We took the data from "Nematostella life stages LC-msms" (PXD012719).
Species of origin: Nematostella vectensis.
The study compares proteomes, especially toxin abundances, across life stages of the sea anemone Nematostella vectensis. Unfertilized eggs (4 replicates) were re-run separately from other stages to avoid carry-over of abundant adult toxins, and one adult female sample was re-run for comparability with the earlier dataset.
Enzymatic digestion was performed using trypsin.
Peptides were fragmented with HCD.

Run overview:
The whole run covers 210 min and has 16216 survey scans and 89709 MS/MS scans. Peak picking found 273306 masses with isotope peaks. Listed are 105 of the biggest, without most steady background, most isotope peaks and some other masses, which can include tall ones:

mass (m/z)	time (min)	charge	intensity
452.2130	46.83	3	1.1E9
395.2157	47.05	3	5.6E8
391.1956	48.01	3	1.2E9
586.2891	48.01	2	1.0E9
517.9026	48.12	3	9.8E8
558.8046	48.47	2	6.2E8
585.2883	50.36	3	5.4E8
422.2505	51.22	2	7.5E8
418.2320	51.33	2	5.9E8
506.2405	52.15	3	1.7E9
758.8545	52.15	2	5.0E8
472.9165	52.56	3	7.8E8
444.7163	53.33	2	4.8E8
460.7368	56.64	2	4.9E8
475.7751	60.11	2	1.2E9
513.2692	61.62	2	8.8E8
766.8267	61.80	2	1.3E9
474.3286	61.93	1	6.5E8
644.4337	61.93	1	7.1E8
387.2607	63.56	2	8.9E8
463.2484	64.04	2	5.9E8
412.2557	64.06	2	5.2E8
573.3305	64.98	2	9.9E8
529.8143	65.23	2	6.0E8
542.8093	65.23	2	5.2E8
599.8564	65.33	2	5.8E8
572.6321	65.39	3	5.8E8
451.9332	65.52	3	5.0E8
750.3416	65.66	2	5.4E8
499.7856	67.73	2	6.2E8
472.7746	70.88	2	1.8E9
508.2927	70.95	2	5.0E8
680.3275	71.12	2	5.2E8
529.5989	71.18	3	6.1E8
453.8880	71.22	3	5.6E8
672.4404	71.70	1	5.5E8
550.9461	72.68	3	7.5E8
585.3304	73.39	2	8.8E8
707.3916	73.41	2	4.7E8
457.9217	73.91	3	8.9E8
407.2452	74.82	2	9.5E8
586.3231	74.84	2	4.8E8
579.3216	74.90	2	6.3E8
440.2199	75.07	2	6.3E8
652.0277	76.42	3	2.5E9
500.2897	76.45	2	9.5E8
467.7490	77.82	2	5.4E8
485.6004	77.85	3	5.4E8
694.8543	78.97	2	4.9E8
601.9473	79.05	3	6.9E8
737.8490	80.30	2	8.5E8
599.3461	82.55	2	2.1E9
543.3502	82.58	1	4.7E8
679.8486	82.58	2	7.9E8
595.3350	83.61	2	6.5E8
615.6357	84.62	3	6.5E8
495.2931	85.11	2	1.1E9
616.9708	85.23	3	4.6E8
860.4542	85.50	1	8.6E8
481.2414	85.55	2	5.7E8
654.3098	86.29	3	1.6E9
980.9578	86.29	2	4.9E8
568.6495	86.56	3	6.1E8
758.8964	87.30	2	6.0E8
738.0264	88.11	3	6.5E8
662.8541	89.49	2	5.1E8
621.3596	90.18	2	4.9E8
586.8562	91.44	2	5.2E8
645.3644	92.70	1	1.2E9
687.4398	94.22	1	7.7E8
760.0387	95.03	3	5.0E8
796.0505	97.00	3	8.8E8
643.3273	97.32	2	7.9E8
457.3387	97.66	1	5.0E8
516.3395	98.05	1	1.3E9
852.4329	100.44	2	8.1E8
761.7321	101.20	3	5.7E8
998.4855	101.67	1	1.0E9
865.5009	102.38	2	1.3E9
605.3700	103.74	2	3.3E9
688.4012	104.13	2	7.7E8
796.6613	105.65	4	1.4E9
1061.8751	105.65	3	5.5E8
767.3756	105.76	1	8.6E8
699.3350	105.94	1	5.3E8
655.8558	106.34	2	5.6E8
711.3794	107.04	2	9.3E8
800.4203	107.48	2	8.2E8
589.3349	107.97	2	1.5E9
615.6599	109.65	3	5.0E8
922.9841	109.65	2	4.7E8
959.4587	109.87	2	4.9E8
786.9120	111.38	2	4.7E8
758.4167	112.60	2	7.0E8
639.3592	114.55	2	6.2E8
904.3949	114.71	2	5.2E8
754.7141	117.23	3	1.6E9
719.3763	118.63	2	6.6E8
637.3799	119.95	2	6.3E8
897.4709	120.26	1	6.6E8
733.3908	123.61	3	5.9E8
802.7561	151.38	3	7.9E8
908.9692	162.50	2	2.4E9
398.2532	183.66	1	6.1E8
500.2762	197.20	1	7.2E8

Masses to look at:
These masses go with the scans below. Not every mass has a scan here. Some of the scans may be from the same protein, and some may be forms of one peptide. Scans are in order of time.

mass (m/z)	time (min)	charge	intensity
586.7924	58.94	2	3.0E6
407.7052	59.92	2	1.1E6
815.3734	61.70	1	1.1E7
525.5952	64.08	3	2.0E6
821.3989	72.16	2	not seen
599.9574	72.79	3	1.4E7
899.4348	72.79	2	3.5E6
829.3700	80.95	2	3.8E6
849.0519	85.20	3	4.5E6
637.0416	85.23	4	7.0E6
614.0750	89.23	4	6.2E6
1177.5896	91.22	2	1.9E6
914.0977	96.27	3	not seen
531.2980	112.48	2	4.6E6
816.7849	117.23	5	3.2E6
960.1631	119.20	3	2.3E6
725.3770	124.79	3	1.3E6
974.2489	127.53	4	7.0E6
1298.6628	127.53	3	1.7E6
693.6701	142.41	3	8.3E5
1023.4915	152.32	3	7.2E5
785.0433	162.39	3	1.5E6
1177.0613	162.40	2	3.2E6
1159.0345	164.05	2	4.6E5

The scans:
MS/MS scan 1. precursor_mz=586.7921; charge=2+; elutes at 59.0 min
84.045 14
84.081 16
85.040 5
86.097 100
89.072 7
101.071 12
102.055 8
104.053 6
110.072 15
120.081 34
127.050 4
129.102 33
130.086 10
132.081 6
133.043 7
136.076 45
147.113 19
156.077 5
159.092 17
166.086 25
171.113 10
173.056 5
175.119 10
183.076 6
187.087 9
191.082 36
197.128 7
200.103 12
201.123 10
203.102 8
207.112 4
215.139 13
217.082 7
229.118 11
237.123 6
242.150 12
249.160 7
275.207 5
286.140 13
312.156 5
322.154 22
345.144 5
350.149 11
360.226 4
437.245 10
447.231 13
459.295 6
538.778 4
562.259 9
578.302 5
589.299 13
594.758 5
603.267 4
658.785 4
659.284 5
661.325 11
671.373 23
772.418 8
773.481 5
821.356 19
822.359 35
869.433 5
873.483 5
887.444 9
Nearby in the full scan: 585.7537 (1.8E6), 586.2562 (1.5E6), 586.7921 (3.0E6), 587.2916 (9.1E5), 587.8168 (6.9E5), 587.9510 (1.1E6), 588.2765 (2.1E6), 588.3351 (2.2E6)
Ranking:
- GDIDTPDVNVK	99%
Peak identities: 147.113 y1; 360.226 y3; 459.295 y4; 671.373 y6; 772.418 y7; 887.444 y8; 173.056 b2; 286.140 b3; 129.102 y1-18; 130.086 y1-17; 869.433 y8-18; 312.156 internal-PDV; 84.081 Imm-K-17; 86.097 Imm-L/I

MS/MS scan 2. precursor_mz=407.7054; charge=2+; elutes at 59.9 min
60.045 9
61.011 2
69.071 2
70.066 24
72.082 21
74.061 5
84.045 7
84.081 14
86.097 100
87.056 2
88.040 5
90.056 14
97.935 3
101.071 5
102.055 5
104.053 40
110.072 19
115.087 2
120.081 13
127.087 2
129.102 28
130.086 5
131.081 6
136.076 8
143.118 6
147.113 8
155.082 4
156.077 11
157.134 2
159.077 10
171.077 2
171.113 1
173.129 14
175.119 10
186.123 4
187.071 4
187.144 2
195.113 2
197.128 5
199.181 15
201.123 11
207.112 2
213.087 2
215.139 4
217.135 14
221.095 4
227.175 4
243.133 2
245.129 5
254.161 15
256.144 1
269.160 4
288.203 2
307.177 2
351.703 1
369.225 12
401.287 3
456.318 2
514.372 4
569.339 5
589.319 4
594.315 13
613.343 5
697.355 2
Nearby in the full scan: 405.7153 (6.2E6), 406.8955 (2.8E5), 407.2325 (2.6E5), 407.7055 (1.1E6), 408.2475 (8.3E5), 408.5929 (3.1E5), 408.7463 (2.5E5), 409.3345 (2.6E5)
Ranking: unassigned

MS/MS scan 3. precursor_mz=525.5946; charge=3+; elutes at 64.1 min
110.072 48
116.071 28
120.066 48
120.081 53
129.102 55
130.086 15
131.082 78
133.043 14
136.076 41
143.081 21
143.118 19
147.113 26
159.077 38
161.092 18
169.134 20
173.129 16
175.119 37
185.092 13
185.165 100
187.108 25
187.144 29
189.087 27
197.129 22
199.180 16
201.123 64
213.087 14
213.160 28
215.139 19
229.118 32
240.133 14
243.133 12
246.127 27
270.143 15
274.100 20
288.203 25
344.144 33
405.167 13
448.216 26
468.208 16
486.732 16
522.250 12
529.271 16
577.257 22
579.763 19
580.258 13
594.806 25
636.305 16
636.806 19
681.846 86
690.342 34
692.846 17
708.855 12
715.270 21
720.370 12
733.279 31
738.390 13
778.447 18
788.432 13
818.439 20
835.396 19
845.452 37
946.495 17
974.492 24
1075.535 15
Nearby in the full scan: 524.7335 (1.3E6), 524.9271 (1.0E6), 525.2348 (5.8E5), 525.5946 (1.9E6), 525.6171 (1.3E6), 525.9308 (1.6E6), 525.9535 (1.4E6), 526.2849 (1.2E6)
Ranking:
- SADIDVEGPDFKGPK	99%
Peak identities: 147.113 y1; 788.432 y7; 845.452 y8; 974.492 y9; 708.855 y13(2+); 159.077 b2; 274.100 b3; 129.102 y1-18; 130.086 y1-17; 131.082 a2; 120.081 Imm-F

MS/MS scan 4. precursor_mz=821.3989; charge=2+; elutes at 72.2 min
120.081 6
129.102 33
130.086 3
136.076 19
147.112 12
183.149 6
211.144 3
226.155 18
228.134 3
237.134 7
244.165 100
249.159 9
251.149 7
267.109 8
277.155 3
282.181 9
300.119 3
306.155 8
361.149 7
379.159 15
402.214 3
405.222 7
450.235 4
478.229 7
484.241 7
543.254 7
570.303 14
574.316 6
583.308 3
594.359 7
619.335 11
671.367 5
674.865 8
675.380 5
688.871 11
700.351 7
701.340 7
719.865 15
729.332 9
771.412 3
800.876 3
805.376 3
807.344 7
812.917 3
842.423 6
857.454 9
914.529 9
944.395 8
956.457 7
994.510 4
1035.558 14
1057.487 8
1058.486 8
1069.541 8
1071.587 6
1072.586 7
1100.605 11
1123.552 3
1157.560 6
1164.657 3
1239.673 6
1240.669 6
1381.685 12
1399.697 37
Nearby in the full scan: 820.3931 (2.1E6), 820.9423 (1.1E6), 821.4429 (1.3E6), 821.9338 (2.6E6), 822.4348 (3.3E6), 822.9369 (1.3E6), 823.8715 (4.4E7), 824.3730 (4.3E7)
Ranking:
- SDPIAVLHMQDNSGR selected as M+2	60%
Peak identities: 807.344 y7; 944.395 y8; 1057.487 y9; 300.119 b3; 484.241 b5; 583.308 b6; 1058.486 y9 13C

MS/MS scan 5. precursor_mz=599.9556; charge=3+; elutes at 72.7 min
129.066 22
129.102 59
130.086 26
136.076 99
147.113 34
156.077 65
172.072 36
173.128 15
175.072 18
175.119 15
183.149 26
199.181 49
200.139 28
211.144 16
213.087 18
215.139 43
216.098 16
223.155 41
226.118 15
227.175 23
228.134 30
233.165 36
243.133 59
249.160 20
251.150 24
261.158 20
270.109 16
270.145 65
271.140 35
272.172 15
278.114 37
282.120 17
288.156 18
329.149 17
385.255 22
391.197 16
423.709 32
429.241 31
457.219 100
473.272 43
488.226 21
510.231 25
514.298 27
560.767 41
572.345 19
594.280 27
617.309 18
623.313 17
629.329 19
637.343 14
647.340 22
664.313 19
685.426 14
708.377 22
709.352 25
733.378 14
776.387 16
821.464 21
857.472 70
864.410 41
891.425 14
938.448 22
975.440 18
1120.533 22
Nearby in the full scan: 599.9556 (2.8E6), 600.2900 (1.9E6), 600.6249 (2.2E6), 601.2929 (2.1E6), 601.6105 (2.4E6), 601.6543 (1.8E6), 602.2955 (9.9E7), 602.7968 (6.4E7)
Ranking:
- SGHIDIEGPDFDGPNVK selected as M+1	90%
Peak identities: 147.113 y1; 514.298 y5; 629.329 y6; 776.387 y7; 891.425 y8; 282.120 b3; 510.231 b5; 623.313 b6; 129.102 y1-18; 130.086 y1-17

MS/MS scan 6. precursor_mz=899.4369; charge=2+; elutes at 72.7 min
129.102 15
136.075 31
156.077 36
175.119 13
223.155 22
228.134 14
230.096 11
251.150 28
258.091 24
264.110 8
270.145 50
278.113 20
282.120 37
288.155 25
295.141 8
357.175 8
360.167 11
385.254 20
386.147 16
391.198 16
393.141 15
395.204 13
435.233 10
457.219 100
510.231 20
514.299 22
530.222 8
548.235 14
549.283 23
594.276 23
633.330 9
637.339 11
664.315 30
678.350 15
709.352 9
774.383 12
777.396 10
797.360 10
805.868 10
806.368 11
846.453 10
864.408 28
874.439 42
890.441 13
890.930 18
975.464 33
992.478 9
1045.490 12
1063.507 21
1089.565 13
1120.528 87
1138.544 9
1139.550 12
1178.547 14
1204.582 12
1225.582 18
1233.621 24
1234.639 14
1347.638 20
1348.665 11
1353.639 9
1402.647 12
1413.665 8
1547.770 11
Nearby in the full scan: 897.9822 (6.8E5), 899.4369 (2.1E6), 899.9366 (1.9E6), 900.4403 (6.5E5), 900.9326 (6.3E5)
Ranking:
- SGHIDIEGPDFDGPNVK selected as M+1	70%
Peak identities: 514.299 y5; 1045.490 y10; 1402.647 y13; 282.120 b3; 395.204 b4; 510.231 b5; 129.102 y1-18; 264.110 b3-18

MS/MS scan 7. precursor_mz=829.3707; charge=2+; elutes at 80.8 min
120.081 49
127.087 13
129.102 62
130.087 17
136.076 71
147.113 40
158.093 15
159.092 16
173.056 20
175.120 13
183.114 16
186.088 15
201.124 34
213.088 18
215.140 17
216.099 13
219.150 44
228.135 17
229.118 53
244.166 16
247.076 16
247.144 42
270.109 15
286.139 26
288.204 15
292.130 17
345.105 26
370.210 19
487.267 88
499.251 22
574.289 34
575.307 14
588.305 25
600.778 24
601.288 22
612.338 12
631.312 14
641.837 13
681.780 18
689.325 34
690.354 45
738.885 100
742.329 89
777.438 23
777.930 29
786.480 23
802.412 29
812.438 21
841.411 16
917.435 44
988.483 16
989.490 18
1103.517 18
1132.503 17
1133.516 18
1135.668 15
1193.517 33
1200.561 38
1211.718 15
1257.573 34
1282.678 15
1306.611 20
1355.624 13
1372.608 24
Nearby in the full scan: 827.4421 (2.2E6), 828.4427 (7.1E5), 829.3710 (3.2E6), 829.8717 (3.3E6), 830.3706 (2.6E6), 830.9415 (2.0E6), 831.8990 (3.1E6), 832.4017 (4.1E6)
Ranking:
- GDIDGPDADIDSPGWK	99%
Peak identities: 147.113 y1; 487.267 y4; 574.289 y5; 689.325 y6; 802.412 y7; 917.435 y8; 988.483 y9; 1103.517 y10; 1200.561 y11; 600.778 y11(2+); 1257.573 y12; 1372.608 y13; 173.056 b2; 286.139 b3; 129.102 y1-18; 130.087 y1-17; 270.109 internal-DGP; 159.092 Imm-W; 989.490 y9 13C

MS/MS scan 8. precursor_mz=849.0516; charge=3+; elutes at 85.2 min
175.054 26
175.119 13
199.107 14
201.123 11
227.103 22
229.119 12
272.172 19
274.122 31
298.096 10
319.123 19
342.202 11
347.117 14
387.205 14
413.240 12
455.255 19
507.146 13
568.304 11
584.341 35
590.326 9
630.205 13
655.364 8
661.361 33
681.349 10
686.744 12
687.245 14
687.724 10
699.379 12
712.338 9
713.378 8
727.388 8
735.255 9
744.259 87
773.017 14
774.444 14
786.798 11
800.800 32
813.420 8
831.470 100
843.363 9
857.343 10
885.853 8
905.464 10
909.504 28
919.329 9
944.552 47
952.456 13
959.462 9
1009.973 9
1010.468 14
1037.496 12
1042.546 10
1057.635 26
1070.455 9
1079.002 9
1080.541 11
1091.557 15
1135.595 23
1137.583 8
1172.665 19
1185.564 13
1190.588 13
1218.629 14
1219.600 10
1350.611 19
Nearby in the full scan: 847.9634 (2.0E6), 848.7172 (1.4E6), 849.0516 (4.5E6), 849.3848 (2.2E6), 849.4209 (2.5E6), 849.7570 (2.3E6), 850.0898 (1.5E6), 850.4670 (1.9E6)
Ranking:
- IDC[Carbamidomethyl]HDYDGDGSHDLIGIANTSLR selected as M+1	99%
Peak identities: 175.119 y1; 590.326 y5; 661.361 y6; 774.444 y7; 831.470 y8; 944.552 y9; 1057.635 y10; 1172.665 y11; 655.364 y12(2+); 727.388 y14(2+); 813.420 y16(2+); 952.456 y18(2+); 1009.973 y19(2+); 229.119 b2; 919.329 b7; 686.744 b12(2+); 744.259 b13(2+); 800.800 b14(2+); 857.343 b15(2+); 885.853 b16(2+); 735.255 b13-18(2+); 201.123 a2; 298.096 internal-C[Carbamidomethyl]H; 342.202 internal-DLI; 687.245 b12(2+) 13C; 1010.468 y19(2+) 13C

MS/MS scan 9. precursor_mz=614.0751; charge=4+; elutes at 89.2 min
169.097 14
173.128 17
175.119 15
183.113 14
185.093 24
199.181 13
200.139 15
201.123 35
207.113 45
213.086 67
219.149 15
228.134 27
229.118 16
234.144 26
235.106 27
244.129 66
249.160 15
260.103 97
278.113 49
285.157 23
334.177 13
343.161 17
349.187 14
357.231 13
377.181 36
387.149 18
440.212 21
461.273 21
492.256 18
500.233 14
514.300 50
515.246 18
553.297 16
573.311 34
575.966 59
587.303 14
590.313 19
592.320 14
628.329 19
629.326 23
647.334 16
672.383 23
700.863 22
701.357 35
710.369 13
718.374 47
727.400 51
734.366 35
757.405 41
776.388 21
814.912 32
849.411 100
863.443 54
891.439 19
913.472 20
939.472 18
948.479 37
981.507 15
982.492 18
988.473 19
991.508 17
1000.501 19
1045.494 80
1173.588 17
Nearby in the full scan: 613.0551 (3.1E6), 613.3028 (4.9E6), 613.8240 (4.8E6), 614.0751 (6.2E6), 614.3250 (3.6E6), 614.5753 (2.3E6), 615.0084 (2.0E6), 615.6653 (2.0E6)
Ranking:
- VKGDVDIPDINLKGPDFDGPNVK selected as M+1	90%
Peak identities: 514.300 y5; 629.326 y6; 776.388 y7; 988.473 y9; 1045.494 y10; 1173.588 y11; 587.303 y11(2+); 700.863 y13(2+); 757.405 y14(2+); 814.912 y15(2+); 863.443 y16(2+); 575.966 y16(3+); 727.400 b7; 939.472 b9; 710.369 b7-17; 343.161 internal-DIN; 387.149 internal-GDVD; 440.212 internal-PDIN; 553.297 internal-PDINL

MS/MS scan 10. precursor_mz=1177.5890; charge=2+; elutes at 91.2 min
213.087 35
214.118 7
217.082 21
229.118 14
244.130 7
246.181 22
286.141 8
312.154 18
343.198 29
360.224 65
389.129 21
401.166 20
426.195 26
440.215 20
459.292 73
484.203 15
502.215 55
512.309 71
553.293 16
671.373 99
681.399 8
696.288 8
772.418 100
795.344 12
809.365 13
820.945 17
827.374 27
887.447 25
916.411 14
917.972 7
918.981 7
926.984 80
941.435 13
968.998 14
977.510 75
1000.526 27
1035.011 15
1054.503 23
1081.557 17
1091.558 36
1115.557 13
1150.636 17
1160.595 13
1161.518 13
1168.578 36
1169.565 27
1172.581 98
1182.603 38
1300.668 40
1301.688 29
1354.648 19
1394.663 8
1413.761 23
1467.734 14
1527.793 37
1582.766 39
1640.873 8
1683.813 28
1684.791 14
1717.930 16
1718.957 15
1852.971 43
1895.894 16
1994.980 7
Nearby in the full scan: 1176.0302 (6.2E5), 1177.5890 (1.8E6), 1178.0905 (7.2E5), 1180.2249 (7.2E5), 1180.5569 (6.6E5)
Compared with scan 1, the neutral mass is about 1181.59 Da heavier. Recurring here: that scan's b3, y3, y4, y6, y7 and y8. Shifted by that mass: scan 1's b2 to 1354.648 (b13 here).
Ranking:
- GDIDTPDINLKGDIDTPDVNVK	99%
Peak identities: 246.181 y2; 360.224 y3; 459.292 y4; 671.373 y6; 772.418 y7; 887.447 y8; 1000.526 y9; 1115.557 y10; 1172.581 y11; 1300.668 y12; 1413.761 y13; 1527.793 y14; 1640.873 y15; 820.945 y15(2+); 1852.971 y17; 926.984 y17(2+); 977.510 y18(2+); 1035.011 y19(2+); 1091.558 y20(2+); 286.141 b3; 401.166 b4; 502.215 b5; 827.374 b8; 1054.503 b10; 1182.603 b11; 1354.648 b13; 1467.734 b14; 1582.766 b15; 1683.813 b16; 1895.894 b18; 1994.980 b19; 343.198 y3-17; 917.972 y17-18(2+); 968.998 y18-17(2+); 484.203 b5-18; 696.288 b7-18; 809.365 b8-18; 1168.578 prec-18(2+); 213.087 internal-PD; 214.118 internal-VN; 217.082 internal-DT; 229.118 internal-DI; 312.154 internal-PDV; 426.195 internal-PDVN; 440.215 internal-PDIN

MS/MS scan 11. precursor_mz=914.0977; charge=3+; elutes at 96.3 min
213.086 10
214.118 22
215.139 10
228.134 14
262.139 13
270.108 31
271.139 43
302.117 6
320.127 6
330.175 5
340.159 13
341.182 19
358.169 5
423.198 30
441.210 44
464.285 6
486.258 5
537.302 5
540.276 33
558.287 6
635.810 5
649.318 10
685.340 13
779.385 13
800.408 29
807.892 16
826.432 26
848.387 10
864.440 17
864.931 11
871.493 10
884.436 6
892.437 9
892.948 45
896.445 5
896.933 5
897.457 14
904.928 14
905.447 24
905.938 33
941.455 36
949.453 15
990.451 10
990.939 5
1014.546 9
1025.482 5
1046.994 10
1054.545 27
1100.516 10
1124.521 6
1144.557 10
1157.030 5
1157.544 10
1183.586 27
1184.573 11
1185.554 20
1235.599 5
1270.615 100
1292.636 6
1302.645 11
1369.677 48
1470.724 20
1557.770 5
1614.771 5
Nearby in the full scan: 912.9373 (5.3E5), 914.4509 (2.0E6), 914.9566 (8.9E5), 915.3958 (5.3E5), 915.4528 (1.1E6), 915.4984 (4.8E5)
Ranking:
- GPDVGGYIATPDRDDKDNDSWFGLK selected as M+2	85%
Peak identities: 464.285 y4; 990.451 y17(2+); 1046.994 y18(2+); 1157.030 y20(2+); 1185.554 y21(2+); 270.108 b3

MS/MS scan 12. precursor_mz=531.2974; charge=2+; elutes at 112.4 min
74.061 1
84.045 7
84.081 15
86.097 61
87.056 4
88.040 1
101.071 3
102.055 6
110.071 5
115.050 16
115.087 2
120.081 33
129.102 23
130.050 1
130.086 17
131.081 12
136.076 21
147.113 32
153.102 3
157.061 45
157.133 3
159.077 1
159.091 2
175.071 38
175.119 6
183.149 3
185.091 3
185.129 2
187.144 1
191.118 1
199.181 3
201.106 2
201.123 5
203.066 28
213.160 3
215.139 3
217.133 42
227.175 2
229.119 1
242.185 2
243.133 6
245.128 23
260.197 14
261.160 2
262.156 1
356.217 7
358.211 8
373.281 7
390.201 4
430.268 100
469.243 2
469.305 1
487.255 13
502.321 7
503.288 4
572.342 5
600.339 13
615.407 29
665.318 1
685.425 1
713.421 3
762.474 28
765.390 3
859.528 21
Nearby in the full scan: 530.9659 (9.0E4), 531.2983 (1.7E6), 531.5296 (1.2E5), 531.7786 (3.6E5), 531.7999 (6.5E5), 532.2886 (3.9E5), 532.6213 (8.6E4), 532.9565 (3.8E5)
Ranking:
- SDPFLELLK	99%
Peak identities: 147.113 y1; 260.197 y2; 373.281 y3; 502.321 y4; 615.407 y5; 762.474 y6; 859.528 y7; 430.268 y7(2+); 203.066 b2; 129.102 y1-18; 130.086 y1-17; 242.185 y2-18; 175.071 a2; 199.181 internal-LL-28; 215.139 internal-LE-28; 217.133 internal-PF-28; 227.175 internal-LL; 243.133 internal-LE; 245.128 internal-PF; 261.160 internal-FL; 356.217 internal-LEL; 358.211 internal-PFL; 390.201 internal-FLE; 469.305 internal-LELL; 487.255 internal-PFLE; 503.288 internal-FLEL; 600.339 internal-PFLEL; 713.421 internal-PFLELL; 84.045 Imm-E-18; 84.081 Imm-K-17; 86.097 Imm-L/I; 88.040 Imm-D; 102.055 Imm-E; 120.081 Imm-F

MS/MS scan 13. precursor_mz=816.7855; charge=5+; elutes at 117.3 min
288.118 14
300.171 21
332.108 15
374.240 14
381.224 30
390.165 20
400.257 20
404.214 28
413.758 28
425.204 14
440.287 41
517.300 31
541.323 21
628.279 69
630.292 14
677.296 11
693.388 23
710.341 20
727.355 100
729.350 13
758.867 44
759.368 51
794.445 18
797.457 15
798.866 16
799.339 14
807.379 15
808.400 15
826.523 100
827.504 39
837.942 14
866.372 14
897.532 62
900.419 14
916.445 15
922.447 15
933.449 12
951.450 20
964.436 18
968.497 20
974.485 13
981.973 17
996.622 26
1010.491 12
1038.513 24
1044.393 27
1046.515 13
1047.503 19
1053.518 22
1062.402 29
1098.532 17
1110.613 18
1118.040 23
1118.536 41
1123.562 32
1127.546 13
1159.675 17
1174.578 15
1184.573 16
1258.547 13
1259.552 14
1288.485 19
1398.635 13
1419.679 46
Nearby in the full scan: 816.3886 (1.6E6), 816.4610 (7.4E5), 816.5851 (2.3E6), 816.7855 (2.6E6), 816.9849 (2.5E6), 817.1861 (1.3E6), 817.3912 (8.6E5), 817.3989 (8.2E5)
Ranking:
- TDDC[Carbamidomethyl]MNVSGHLLSTAQIESALVEHDAVSEAAVVSC[Carbamidomethyl]PHK selected as M+2	45%
- TDDC[Carbamidomethyl]MN[Deamidated]VSGHLLSTAQIESALVEHDAVSEAAVVSC[Carbamidomethyl]PHK selected as M+1	35%
- TDDC[Carbamidomethyl]MNVSGHLLSTAQ[Deamidated]IESALVEHDAVSEAAVVSC[Carbamidomethyl]PHK selected as M+1	10%
The 1 Da shift has two readings: isotope or deamidation.
Peak identities (top candidate): 381.224 y3; 727.355 y6; 968.497 y9; 1184.573 y11; 974.485 y18(2+); 1053.518 y20(2+); 1118.040 y21(2+); 1174.578 y22(2+); 332.108 b3; 288.118 internal-ESA; 1118.536 y21(2+) 13C

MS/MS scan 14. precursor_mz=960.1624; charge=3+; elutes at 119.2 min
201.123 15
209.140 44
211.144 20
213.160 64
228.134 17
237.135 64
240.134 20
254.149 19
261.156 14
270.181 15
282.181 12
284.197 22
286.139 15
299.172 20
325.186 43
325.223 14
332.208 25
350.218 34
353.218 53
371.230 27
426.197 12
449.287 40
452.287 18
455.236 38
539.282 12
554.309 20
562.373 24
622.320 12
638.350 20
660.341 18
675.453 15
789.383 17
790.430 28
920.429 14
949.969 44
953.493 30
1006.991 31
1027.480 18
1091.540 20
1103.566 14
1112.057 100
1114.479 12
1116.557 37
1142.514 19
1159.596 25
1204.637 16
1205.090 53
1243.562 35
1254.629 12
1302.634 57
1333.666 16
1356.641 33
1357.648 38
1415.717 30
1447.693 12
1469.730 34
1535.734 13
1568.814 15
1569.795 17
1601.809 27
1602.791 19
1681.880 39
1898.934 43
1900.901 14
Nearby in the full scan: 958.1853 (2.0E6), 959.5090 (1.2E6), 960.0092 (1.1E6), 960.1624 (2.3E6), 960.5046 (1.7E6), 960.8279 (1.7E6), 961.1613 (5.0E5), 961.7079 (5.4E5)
Ranking:
- VLGTVGEPINPEAWLWYYHVVGHNK	99%
Peak identities: 261.156 y2; 455.236 y4; 554.309 y5; 790.430 y7; 953.493 y8; 1116.557 y9; 1302.634 y10; 1415.717 y11; 1601.809 y12; 1898.934 y15; 949.969 y15(2+); 1006.991 y16(2+); 1112.057 y18(2+); 1205.090 y20(2+); 1254.629 y21(2+); 1333.666 y23(2+); 213.160 b2; 270.181 b3; 371.230 b4; 353.218 b4-18; 452.287 b5-18; 638.350 b7-18; 201.123 internal-TV; 209.140 internal-HV-28; 211.144 internal-PI; 228.134 internal-IN; 237.135 internal-HV; 286.139 internal-VGE; 325.186 internal-PIN; 622.320 internal-PINPEA

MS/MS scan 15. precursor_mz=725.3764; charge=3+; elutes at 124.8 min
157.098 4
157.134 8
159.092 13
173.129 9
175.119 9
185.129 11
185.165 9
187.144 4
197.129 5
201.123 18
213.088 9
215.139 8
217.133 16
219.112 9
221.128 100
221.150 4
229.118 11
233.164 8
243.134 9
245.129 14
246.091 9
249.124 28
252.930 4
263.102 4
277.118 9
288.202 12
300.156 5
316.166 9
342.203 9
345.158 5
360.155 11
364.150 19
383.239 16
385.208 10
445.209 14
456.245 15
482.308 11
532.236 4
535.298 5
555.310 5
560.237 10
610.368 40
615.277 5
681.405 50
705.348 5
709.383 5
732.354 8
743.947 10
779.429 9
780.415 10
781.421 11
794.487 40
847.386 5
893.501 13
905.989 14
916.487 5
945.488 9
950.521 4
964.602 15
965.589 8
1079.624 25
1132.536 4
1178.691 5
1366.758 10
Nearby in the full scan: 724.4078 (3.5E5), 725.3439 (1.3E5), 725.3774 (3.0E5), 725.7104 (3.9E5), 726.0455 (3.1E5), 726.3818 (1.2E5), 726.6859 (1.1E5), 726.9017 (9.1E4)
Ranking:
- TFDPFAESTVDGIIAGAVHVK	99%
Peak identities: 383.239 y3; 482.308 y4; 610.368 y6; 681.405 y7; 794.487 y8; 964.602 y10; 1079.624 y11; 1178.691 y12; 1366.758 y14; 905.989 y18(2+); 249.124 b2; 364.150 b3; 221.128 a2; 157.134 internal-IA-28; 173.129 internal-TV-28; 185.129 internal-IA; 201.123 internal-TV; 213.088 internal-DP; 217.133 internal-PF-28; 219.112 internal-FA; 245.129 internal-PF; 263.102 internal-FD; 316.166 internal-PFA; 360.155 internal-FDP; 385.208 internal-VDGI; 445.209 internal-PFAE

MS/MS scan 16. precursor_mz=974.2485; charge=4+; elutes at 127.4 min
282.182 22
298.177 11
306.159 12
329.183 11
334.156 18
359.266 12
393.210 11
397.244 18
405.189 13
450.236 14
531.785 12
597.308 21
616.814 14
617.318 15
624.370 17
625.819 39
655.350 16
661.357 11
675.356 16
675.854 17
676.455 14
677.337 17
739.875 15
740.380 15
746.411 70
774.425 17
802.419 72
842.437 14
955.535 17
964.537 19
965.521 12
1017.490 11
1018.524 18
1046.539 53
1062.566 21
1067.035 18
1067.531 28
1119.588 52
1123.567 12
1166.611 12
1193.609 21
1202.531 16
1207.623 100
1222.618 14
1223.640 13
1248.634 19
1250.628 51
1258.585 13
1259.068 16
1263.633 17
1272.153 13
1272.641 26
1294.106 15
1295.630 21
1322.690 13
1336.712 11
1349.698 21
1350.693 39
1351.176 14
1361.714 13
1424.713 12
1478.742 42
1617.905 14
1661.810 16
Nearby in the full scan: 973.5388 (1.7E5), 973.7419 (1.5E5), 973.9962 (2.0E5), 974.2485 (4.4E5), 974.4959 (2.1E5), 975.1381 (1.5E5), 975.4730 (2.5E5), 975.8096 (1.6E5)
Ranking:
- TRPGAATFPFFGVEPAIVDEKGNELEGPC[Carbamidomethyl]EGFLVIK selected as M+2	99%
Peak identities: 359.266 y3; 965.521 y8; 1062.566 y9; 531.785 y9(2+); 1119.588 y10; 1248.634 y11; 1361.714 y12; 1661.810 y15; 1017.490 y18(2+); 1067.035 y19(2+); 1123.567 y20(2+); 1207.623 y22(2+); 1272.153 y23(2+); 655.350 b7; 802.419 b8; 450.236 b9(2+); 1046.539 b10; 1193.609 b11; 597.308 b11(2+); 1250.628 b12; 625.819 b12(2+); 1349.698 b13; 675.356 b13(2+); 1478.742 b14; 739.875 b14(2+); 1322.690 b25(2+); 1263.633 y23-17(2+); 616.814 b12-18(2+); 774.425 a8; 282.182 internal-PAI; 617.318 b12-18(2+) 13C; 675.854 b13(2+) 13C; 740.380 b14(2+) 13C; 1067.531 y19(2+) 13C; 1350.693 b13 13C

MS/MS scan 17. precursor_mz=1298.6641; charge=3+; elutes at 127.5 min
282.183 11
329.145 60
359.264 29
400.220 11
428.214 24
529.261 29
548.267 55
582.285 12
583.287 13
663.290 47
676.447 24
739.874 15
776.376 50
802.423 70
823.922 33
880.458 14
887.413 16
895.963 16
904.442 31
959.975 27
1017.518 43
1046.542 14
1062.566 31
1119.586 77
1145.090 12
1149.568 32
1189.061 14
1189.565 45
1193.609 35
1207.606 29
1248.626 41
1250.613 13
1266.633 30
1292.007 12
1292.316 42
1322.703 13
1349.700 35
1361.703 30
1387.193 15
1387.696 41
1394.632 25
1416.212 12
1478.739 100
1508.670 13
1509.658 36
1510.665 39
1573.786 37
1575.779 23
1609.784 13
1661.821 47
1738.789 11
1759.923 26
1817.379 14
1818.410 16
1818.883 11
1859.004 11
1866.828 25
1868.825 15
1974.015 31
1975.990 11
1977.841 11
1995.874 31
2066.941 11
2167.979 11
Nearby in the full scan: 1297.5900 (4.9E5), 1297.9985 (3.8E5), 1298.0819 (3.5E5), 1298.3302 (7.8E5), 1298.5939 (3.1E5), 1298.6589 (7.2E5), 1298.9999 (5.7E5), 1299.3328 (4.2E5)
Ranking:
- TRPGAATFPFFGVEPAIVDEKGNELEGPC[Carbamidomethyl]EGFLVIK selected as M+2	98%
Peak identities: 359.264 y3; 676.447 y6; 1062.566 y9; 1119.586 y10; 1248.626 y11; 1361.703 y12; 1661.821 y15; 959.975 y17(2+); 1207.606 y22(2+); 802.423 b8; 1046.542 b10; 1193.609 b11; 1250.613 b12; 1349.700 b13; 1478.739 b14; 739.874 b14(2+); 1575.779 b15; 823.922 b16(2+); 1759.923 b17; 880.458 b17(2+); 1859.004 b18; 1974.015 b19; 1387.193 b26(2+); 1292.007 prec-18(3+); 1292.316 prec-17(3+); 282.183 internal-PAI; 1387.696 b26(2+) 13C

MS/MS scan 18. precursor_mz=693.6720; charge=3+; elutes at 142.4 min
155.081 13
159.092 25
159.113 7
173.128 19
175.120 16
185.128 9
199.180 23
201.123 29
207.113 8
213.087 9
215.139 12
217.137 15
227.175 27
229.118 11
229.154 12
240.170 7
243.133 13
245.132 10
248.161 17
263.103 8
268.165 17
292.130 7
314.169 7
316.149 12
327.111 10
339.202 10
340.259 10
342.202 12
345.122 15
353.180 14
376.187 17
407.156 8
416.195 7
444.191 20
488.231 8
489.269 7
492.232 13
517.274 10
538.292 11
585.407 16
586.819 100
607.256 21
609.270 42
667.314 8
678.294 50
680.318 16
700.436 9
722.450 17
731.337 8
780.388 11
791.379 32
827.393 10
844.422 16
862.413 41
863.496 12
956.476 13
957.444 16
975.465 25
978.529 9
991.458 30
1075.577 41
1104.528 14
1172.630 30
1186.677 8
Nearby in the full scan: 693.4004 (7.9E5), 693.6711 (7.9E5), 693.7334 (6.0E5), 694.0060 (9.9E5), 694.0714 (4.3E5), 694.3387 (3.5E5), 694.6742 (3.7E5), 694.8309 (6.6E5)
Ranking:
- QKDMLDLMLEAIADDETK	99%
Peak identities: 248.161 y2; 492.232 y4; 607.256 y5; 678.294 y6; 791.379 y7; 862.413 y8; 991.458 y9; 731.337 b6; 844.422 b7; 975.465 b8; 488.231 b8(2+); 827.393 b7-17; 957.444 b8-18; 314.169 internal-LEA; 342.202 internal-LDL

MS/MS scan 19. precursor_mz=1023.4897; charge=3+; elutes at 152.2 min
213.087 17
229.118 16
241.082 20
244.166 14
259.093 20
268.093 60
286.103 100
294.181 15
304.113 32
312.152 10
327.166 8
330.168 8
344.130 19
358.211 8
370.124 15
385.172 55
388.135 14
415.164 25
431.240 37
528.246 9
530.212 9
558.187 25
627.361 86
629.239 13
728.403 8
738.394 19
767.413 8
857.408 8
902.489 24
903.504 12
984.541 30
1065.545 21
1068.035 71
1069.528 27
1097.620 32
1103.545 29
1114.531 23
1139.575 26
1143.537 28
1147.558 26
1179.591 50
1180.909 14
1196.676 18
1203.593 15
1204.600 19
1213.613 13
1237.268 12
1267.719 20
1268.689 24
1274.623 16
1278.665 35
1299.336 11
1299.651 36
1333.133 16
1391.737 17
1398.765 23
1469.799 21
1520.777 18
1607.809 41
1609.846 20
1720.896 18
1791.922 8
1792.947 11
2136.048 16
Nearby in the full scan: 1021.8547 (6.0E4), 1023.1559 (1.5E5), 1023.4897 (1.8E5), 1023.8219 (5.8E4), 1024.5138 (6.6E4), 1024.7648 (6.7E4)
Ranking:
- DSTVEEEAAPDMALSELVNYFQPVHFK selected as M+2	99%
Peak identities: 294.181 y2; 431.240 y3; 627.361 y5; 902.489 y7; 1065.545 y8; 1179.591 y9; 1278.665 y10; 1391.737 y11; 1520.777 y12; 1607.809 y13; 1720.896 y14; 1791.922 y15; 1068.035 y18(2+); 1103.545 y19(2+); 1203.593 y21(2+); 304.113 b3; 738.394 y6-17; 286.103 b3-18; 385.172 b4-18; 213.087 internal-PD; 229.118 internal-VE; 241.082 internal-EE-18; 259.093 internal-EE; 312.152 internal-TVE-18; 330.168 internal-TVE; 344.130 internal-PDM; 370.124 internal-EEE-18; 388.135 internal-EEE; 415.164 internal-APDM; 528.246 internal-PDMAL

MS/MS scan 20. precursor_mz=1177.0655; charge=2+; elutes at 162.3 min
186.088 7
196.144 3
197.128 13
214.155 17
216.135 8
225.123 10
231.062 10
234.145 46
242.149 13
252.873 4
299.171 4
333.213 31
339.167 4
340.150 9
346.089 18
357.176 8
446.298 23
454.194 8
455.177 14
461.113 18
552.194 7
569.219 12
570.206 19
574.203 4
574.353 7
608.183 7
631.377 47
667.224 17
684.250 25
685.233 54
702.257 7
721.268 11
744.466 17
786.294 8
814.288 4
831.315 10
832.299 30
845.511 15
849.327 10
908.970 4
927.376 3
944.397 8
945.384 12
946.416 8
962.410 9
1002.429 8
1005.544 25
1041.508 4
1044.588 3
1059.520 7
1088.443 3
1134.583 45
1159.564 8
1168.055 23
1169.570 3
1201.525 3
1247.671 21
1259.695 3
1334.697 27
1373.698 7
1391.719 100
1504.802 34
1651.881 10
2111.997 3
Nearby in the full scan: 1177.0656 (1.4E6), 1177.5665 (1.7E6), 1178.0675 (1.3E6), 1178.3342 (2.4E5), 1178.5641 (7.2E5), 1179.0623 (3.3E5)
Ranking:
- QLDDDDFLGSIEC[Carbamidomethyl]TLGQIVSK	99%
Peak identities: 234.145 y2; 333.213 y3; 446.298 y4; 574.353 y5; 631.377 y6; 744.466 y7; 845.511 y8; 1005.544 y9; 1134.583 y10; 1247.671 y11; 1334.697 y12; 1391.719 y13; 1504.802 y14; 1651.881 y15; 2111.997 y19; 242.149 b2; 357.176 b3; 702.257 b6; 849.327 b7; 962.410 b8; 216.135 y2-18; 1373.698 y13-18; 225.123 b2-17; 339.167 b3-18; 340.150 b3-17; 454.194 b4-18; 455.177 b4-17; 569.219 b5-18; 570.206 b5-17; 684.250 b6-18; 685.233 b6-17; 831.315 b7-18; 832.299 b7-17; 944.397 b8-18; 945.384 b8-17; 1088.443 b10-18; 1201.525 b11-18; 214.155 a2; 1168.055 prec-18(2+); 186.088 internal-GQ; 231.062 internal-DD; 299.171 internal-LGQ; 346.089 internal-DDD; 461.113 internal-DDDD

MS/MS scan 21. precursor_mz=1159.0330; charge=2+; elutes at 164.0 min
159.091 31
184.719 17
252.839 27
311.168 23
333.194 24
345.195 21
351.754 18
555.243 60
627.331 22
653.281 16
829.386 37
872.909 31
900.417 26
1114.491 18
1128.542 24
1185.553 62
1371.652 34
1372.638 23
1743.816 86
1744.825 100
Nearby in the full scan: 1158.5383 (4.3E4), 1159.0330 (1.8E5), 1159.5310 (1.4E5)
Ranking:
- QSIEDPAGFWGEVASDFFWK selected as M+1	90%
Peak identities: 333.194 y2; 627.331 y4; 829.386 y6; 900.417 y7; 1128.542 y9; 1185.553 y10; 1371.652 y11; 1743.816 y15; 311.168 b3-18; 555.243 b5-18; 653.281 b6-17; 1114.491 b10-17; 159.091 Imm-W; 1744.825 y15 13C

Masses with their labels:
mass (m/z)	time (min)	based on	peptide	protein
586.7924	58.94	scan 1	GDIDTPDVNVK	Neuroblast differentiation-associated protein AHNAK-like (A7SRT1)
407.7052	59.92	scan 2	no label	-
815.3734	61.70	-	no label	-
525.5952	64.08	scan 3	SADIDVEGPDFKGPK	Neuroblast differentiation-associated protein AHNAK-like (A7SRT1)
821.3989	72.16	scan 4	SDPIAVLHMQDNSGR selected as M+2 (uncertain)	Copine-3 (A7S9X6), if the peptide is right
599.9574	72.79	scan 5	SGHIDIEGPDFDGPNVK selected as M+1	Neuroblast differentiation-associated protein AHNAK-like (A7SRT1)
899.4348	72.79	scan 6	SGHIDIEGPDFDGPNVK selected as M+1 (uncertain)	Neuroblast differentiation-associated protein AHNAK-like (A7SRT1), if the peptide is right
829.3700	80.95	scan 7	GDIDGPDADIDSPGWK	Neuroblast differentiation-associated protein AHNAK-like (A7SRT1)
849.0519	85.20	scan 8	IDC[Carbamidomethyl]HDYDGDGSHDLIGIANTSLR selected as M+1	Copine-3 (A7S9X6)
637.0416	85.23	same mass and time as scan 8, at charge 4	IDC[Carbamidomethyl]HDYDGDGSHDLIGIANTSLR selected as M+1	Copine-3 (A7S9X6)
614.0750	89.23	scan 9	VKGDVDIPDINLKGPDFDGPNVK selected as M+1	Neuroblast differentiation-associated protein AHNAK-like (A7SRT1)
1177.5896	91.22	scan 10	GDIDTPDINLKGDIDTPDVNVK	Neuroblast differentiation-associated protein AHNAK-like (A7SRT1)
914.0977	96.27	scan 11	GPDVGGYIATPDRDDKDNDSWFGLK selected as M+2	Neuroblast differentiation-associated protein AHNAK-like (A7SRT1)
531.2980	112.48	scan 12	SDPFLELLK	Copine-3 (A7S9X6)
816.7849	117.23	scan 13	TDDC[Carbamidomethyl]MNVSGHLLSTAQIESALVEHDAVSEAAVVSC[Carbamidomethyl]PHK selected as M+2 (uncertain)	acetate--CoA ligase (A7S2B4)
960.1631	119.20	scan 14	VLGTVGEPINPEAWLWYYHVVGHNK	acetate--CoA ligase (A7S2B4)
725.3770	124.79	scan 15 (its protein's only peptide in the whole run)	TFDPFAESTVDGIIAGAVHVK	Phosphoinositide phospholipase C (A7RXP6) (rests on one peptide)
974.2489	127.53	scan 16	TRPGAATFPFFGVEPAIVDEKGNELEGPC[Carbamidomethyl]EGFLVIK selected as M+2	acetate--CoA ligase (A7S2B4)
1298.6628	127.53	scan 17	TRPGAATFPFFGVEPAIVDEKGNELEGPC[Carbamidomethyl]EGFLVIK selected as M+2	acetate--CoA ligase (A7S2B4)
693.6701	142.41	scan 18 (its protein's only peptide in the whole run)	QKDMLDLMLEAIADDETK	Uncharacterized protein (A7SDE3) (rests on one peptide)
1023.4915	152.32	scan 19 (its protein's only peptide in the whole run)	DSTVEEEAAPDMALSELVNYFQPVHFK selected as M+2	Phosphoinositide phospholipase C (A7RXP6) (rests on one peptide)
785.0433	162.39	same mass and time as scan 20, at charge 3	QLDDDDFLGSIEC[Carbamidomethyl]TLGQIVSK	Copine-3 (A7S9X6)
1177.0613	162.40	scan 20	QLDDDDFLGSIEC[Carbamidomethyl]TLGQIVSK	Copine-3 (A7S9X6)
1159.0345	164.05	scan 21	QSIEDPAGFWGEVASDFFWK selected as M+1	acetate--CoA ligase (A7S2B4)

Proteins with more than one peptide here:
- Scans 1, 3, 5, 7, 9, 10 and 11: 7 peptides of Neuroblast differentiation-associated protein AHNAK-like (NEMVEDRAFT_v1g192832, A7SRT1). These scans cover residues 15-53, 352-367, 532-569 and 773-797 of its 817 residues. Scan 6 may belong here too.
- Scans 8, 12 and 20: 3 peptides of Copine-3 (NEMVEDRAFT_v1g168144, A7S9X6). These scans cover residues 87-107, 156-164 and 209-231 of its 535 residues. Scan 4 may belong here too.
- Scans 13, 14, 16, 17 and 21: 4 peptides of acetate--CoA ligase (NEMVEDRAFT_v1g184779, A7S2B4). These scans cover residues 39-58, 420-444, 470-505 and 554-591 of its 690 residues.
- Scans 15 and 19: 2 peptides of Phosphoinositide phospholipase C (NEMVEDRAFT_v1g174, A7RXP6). These scans cover residues 437-463 and 571-591 of its 746 residues.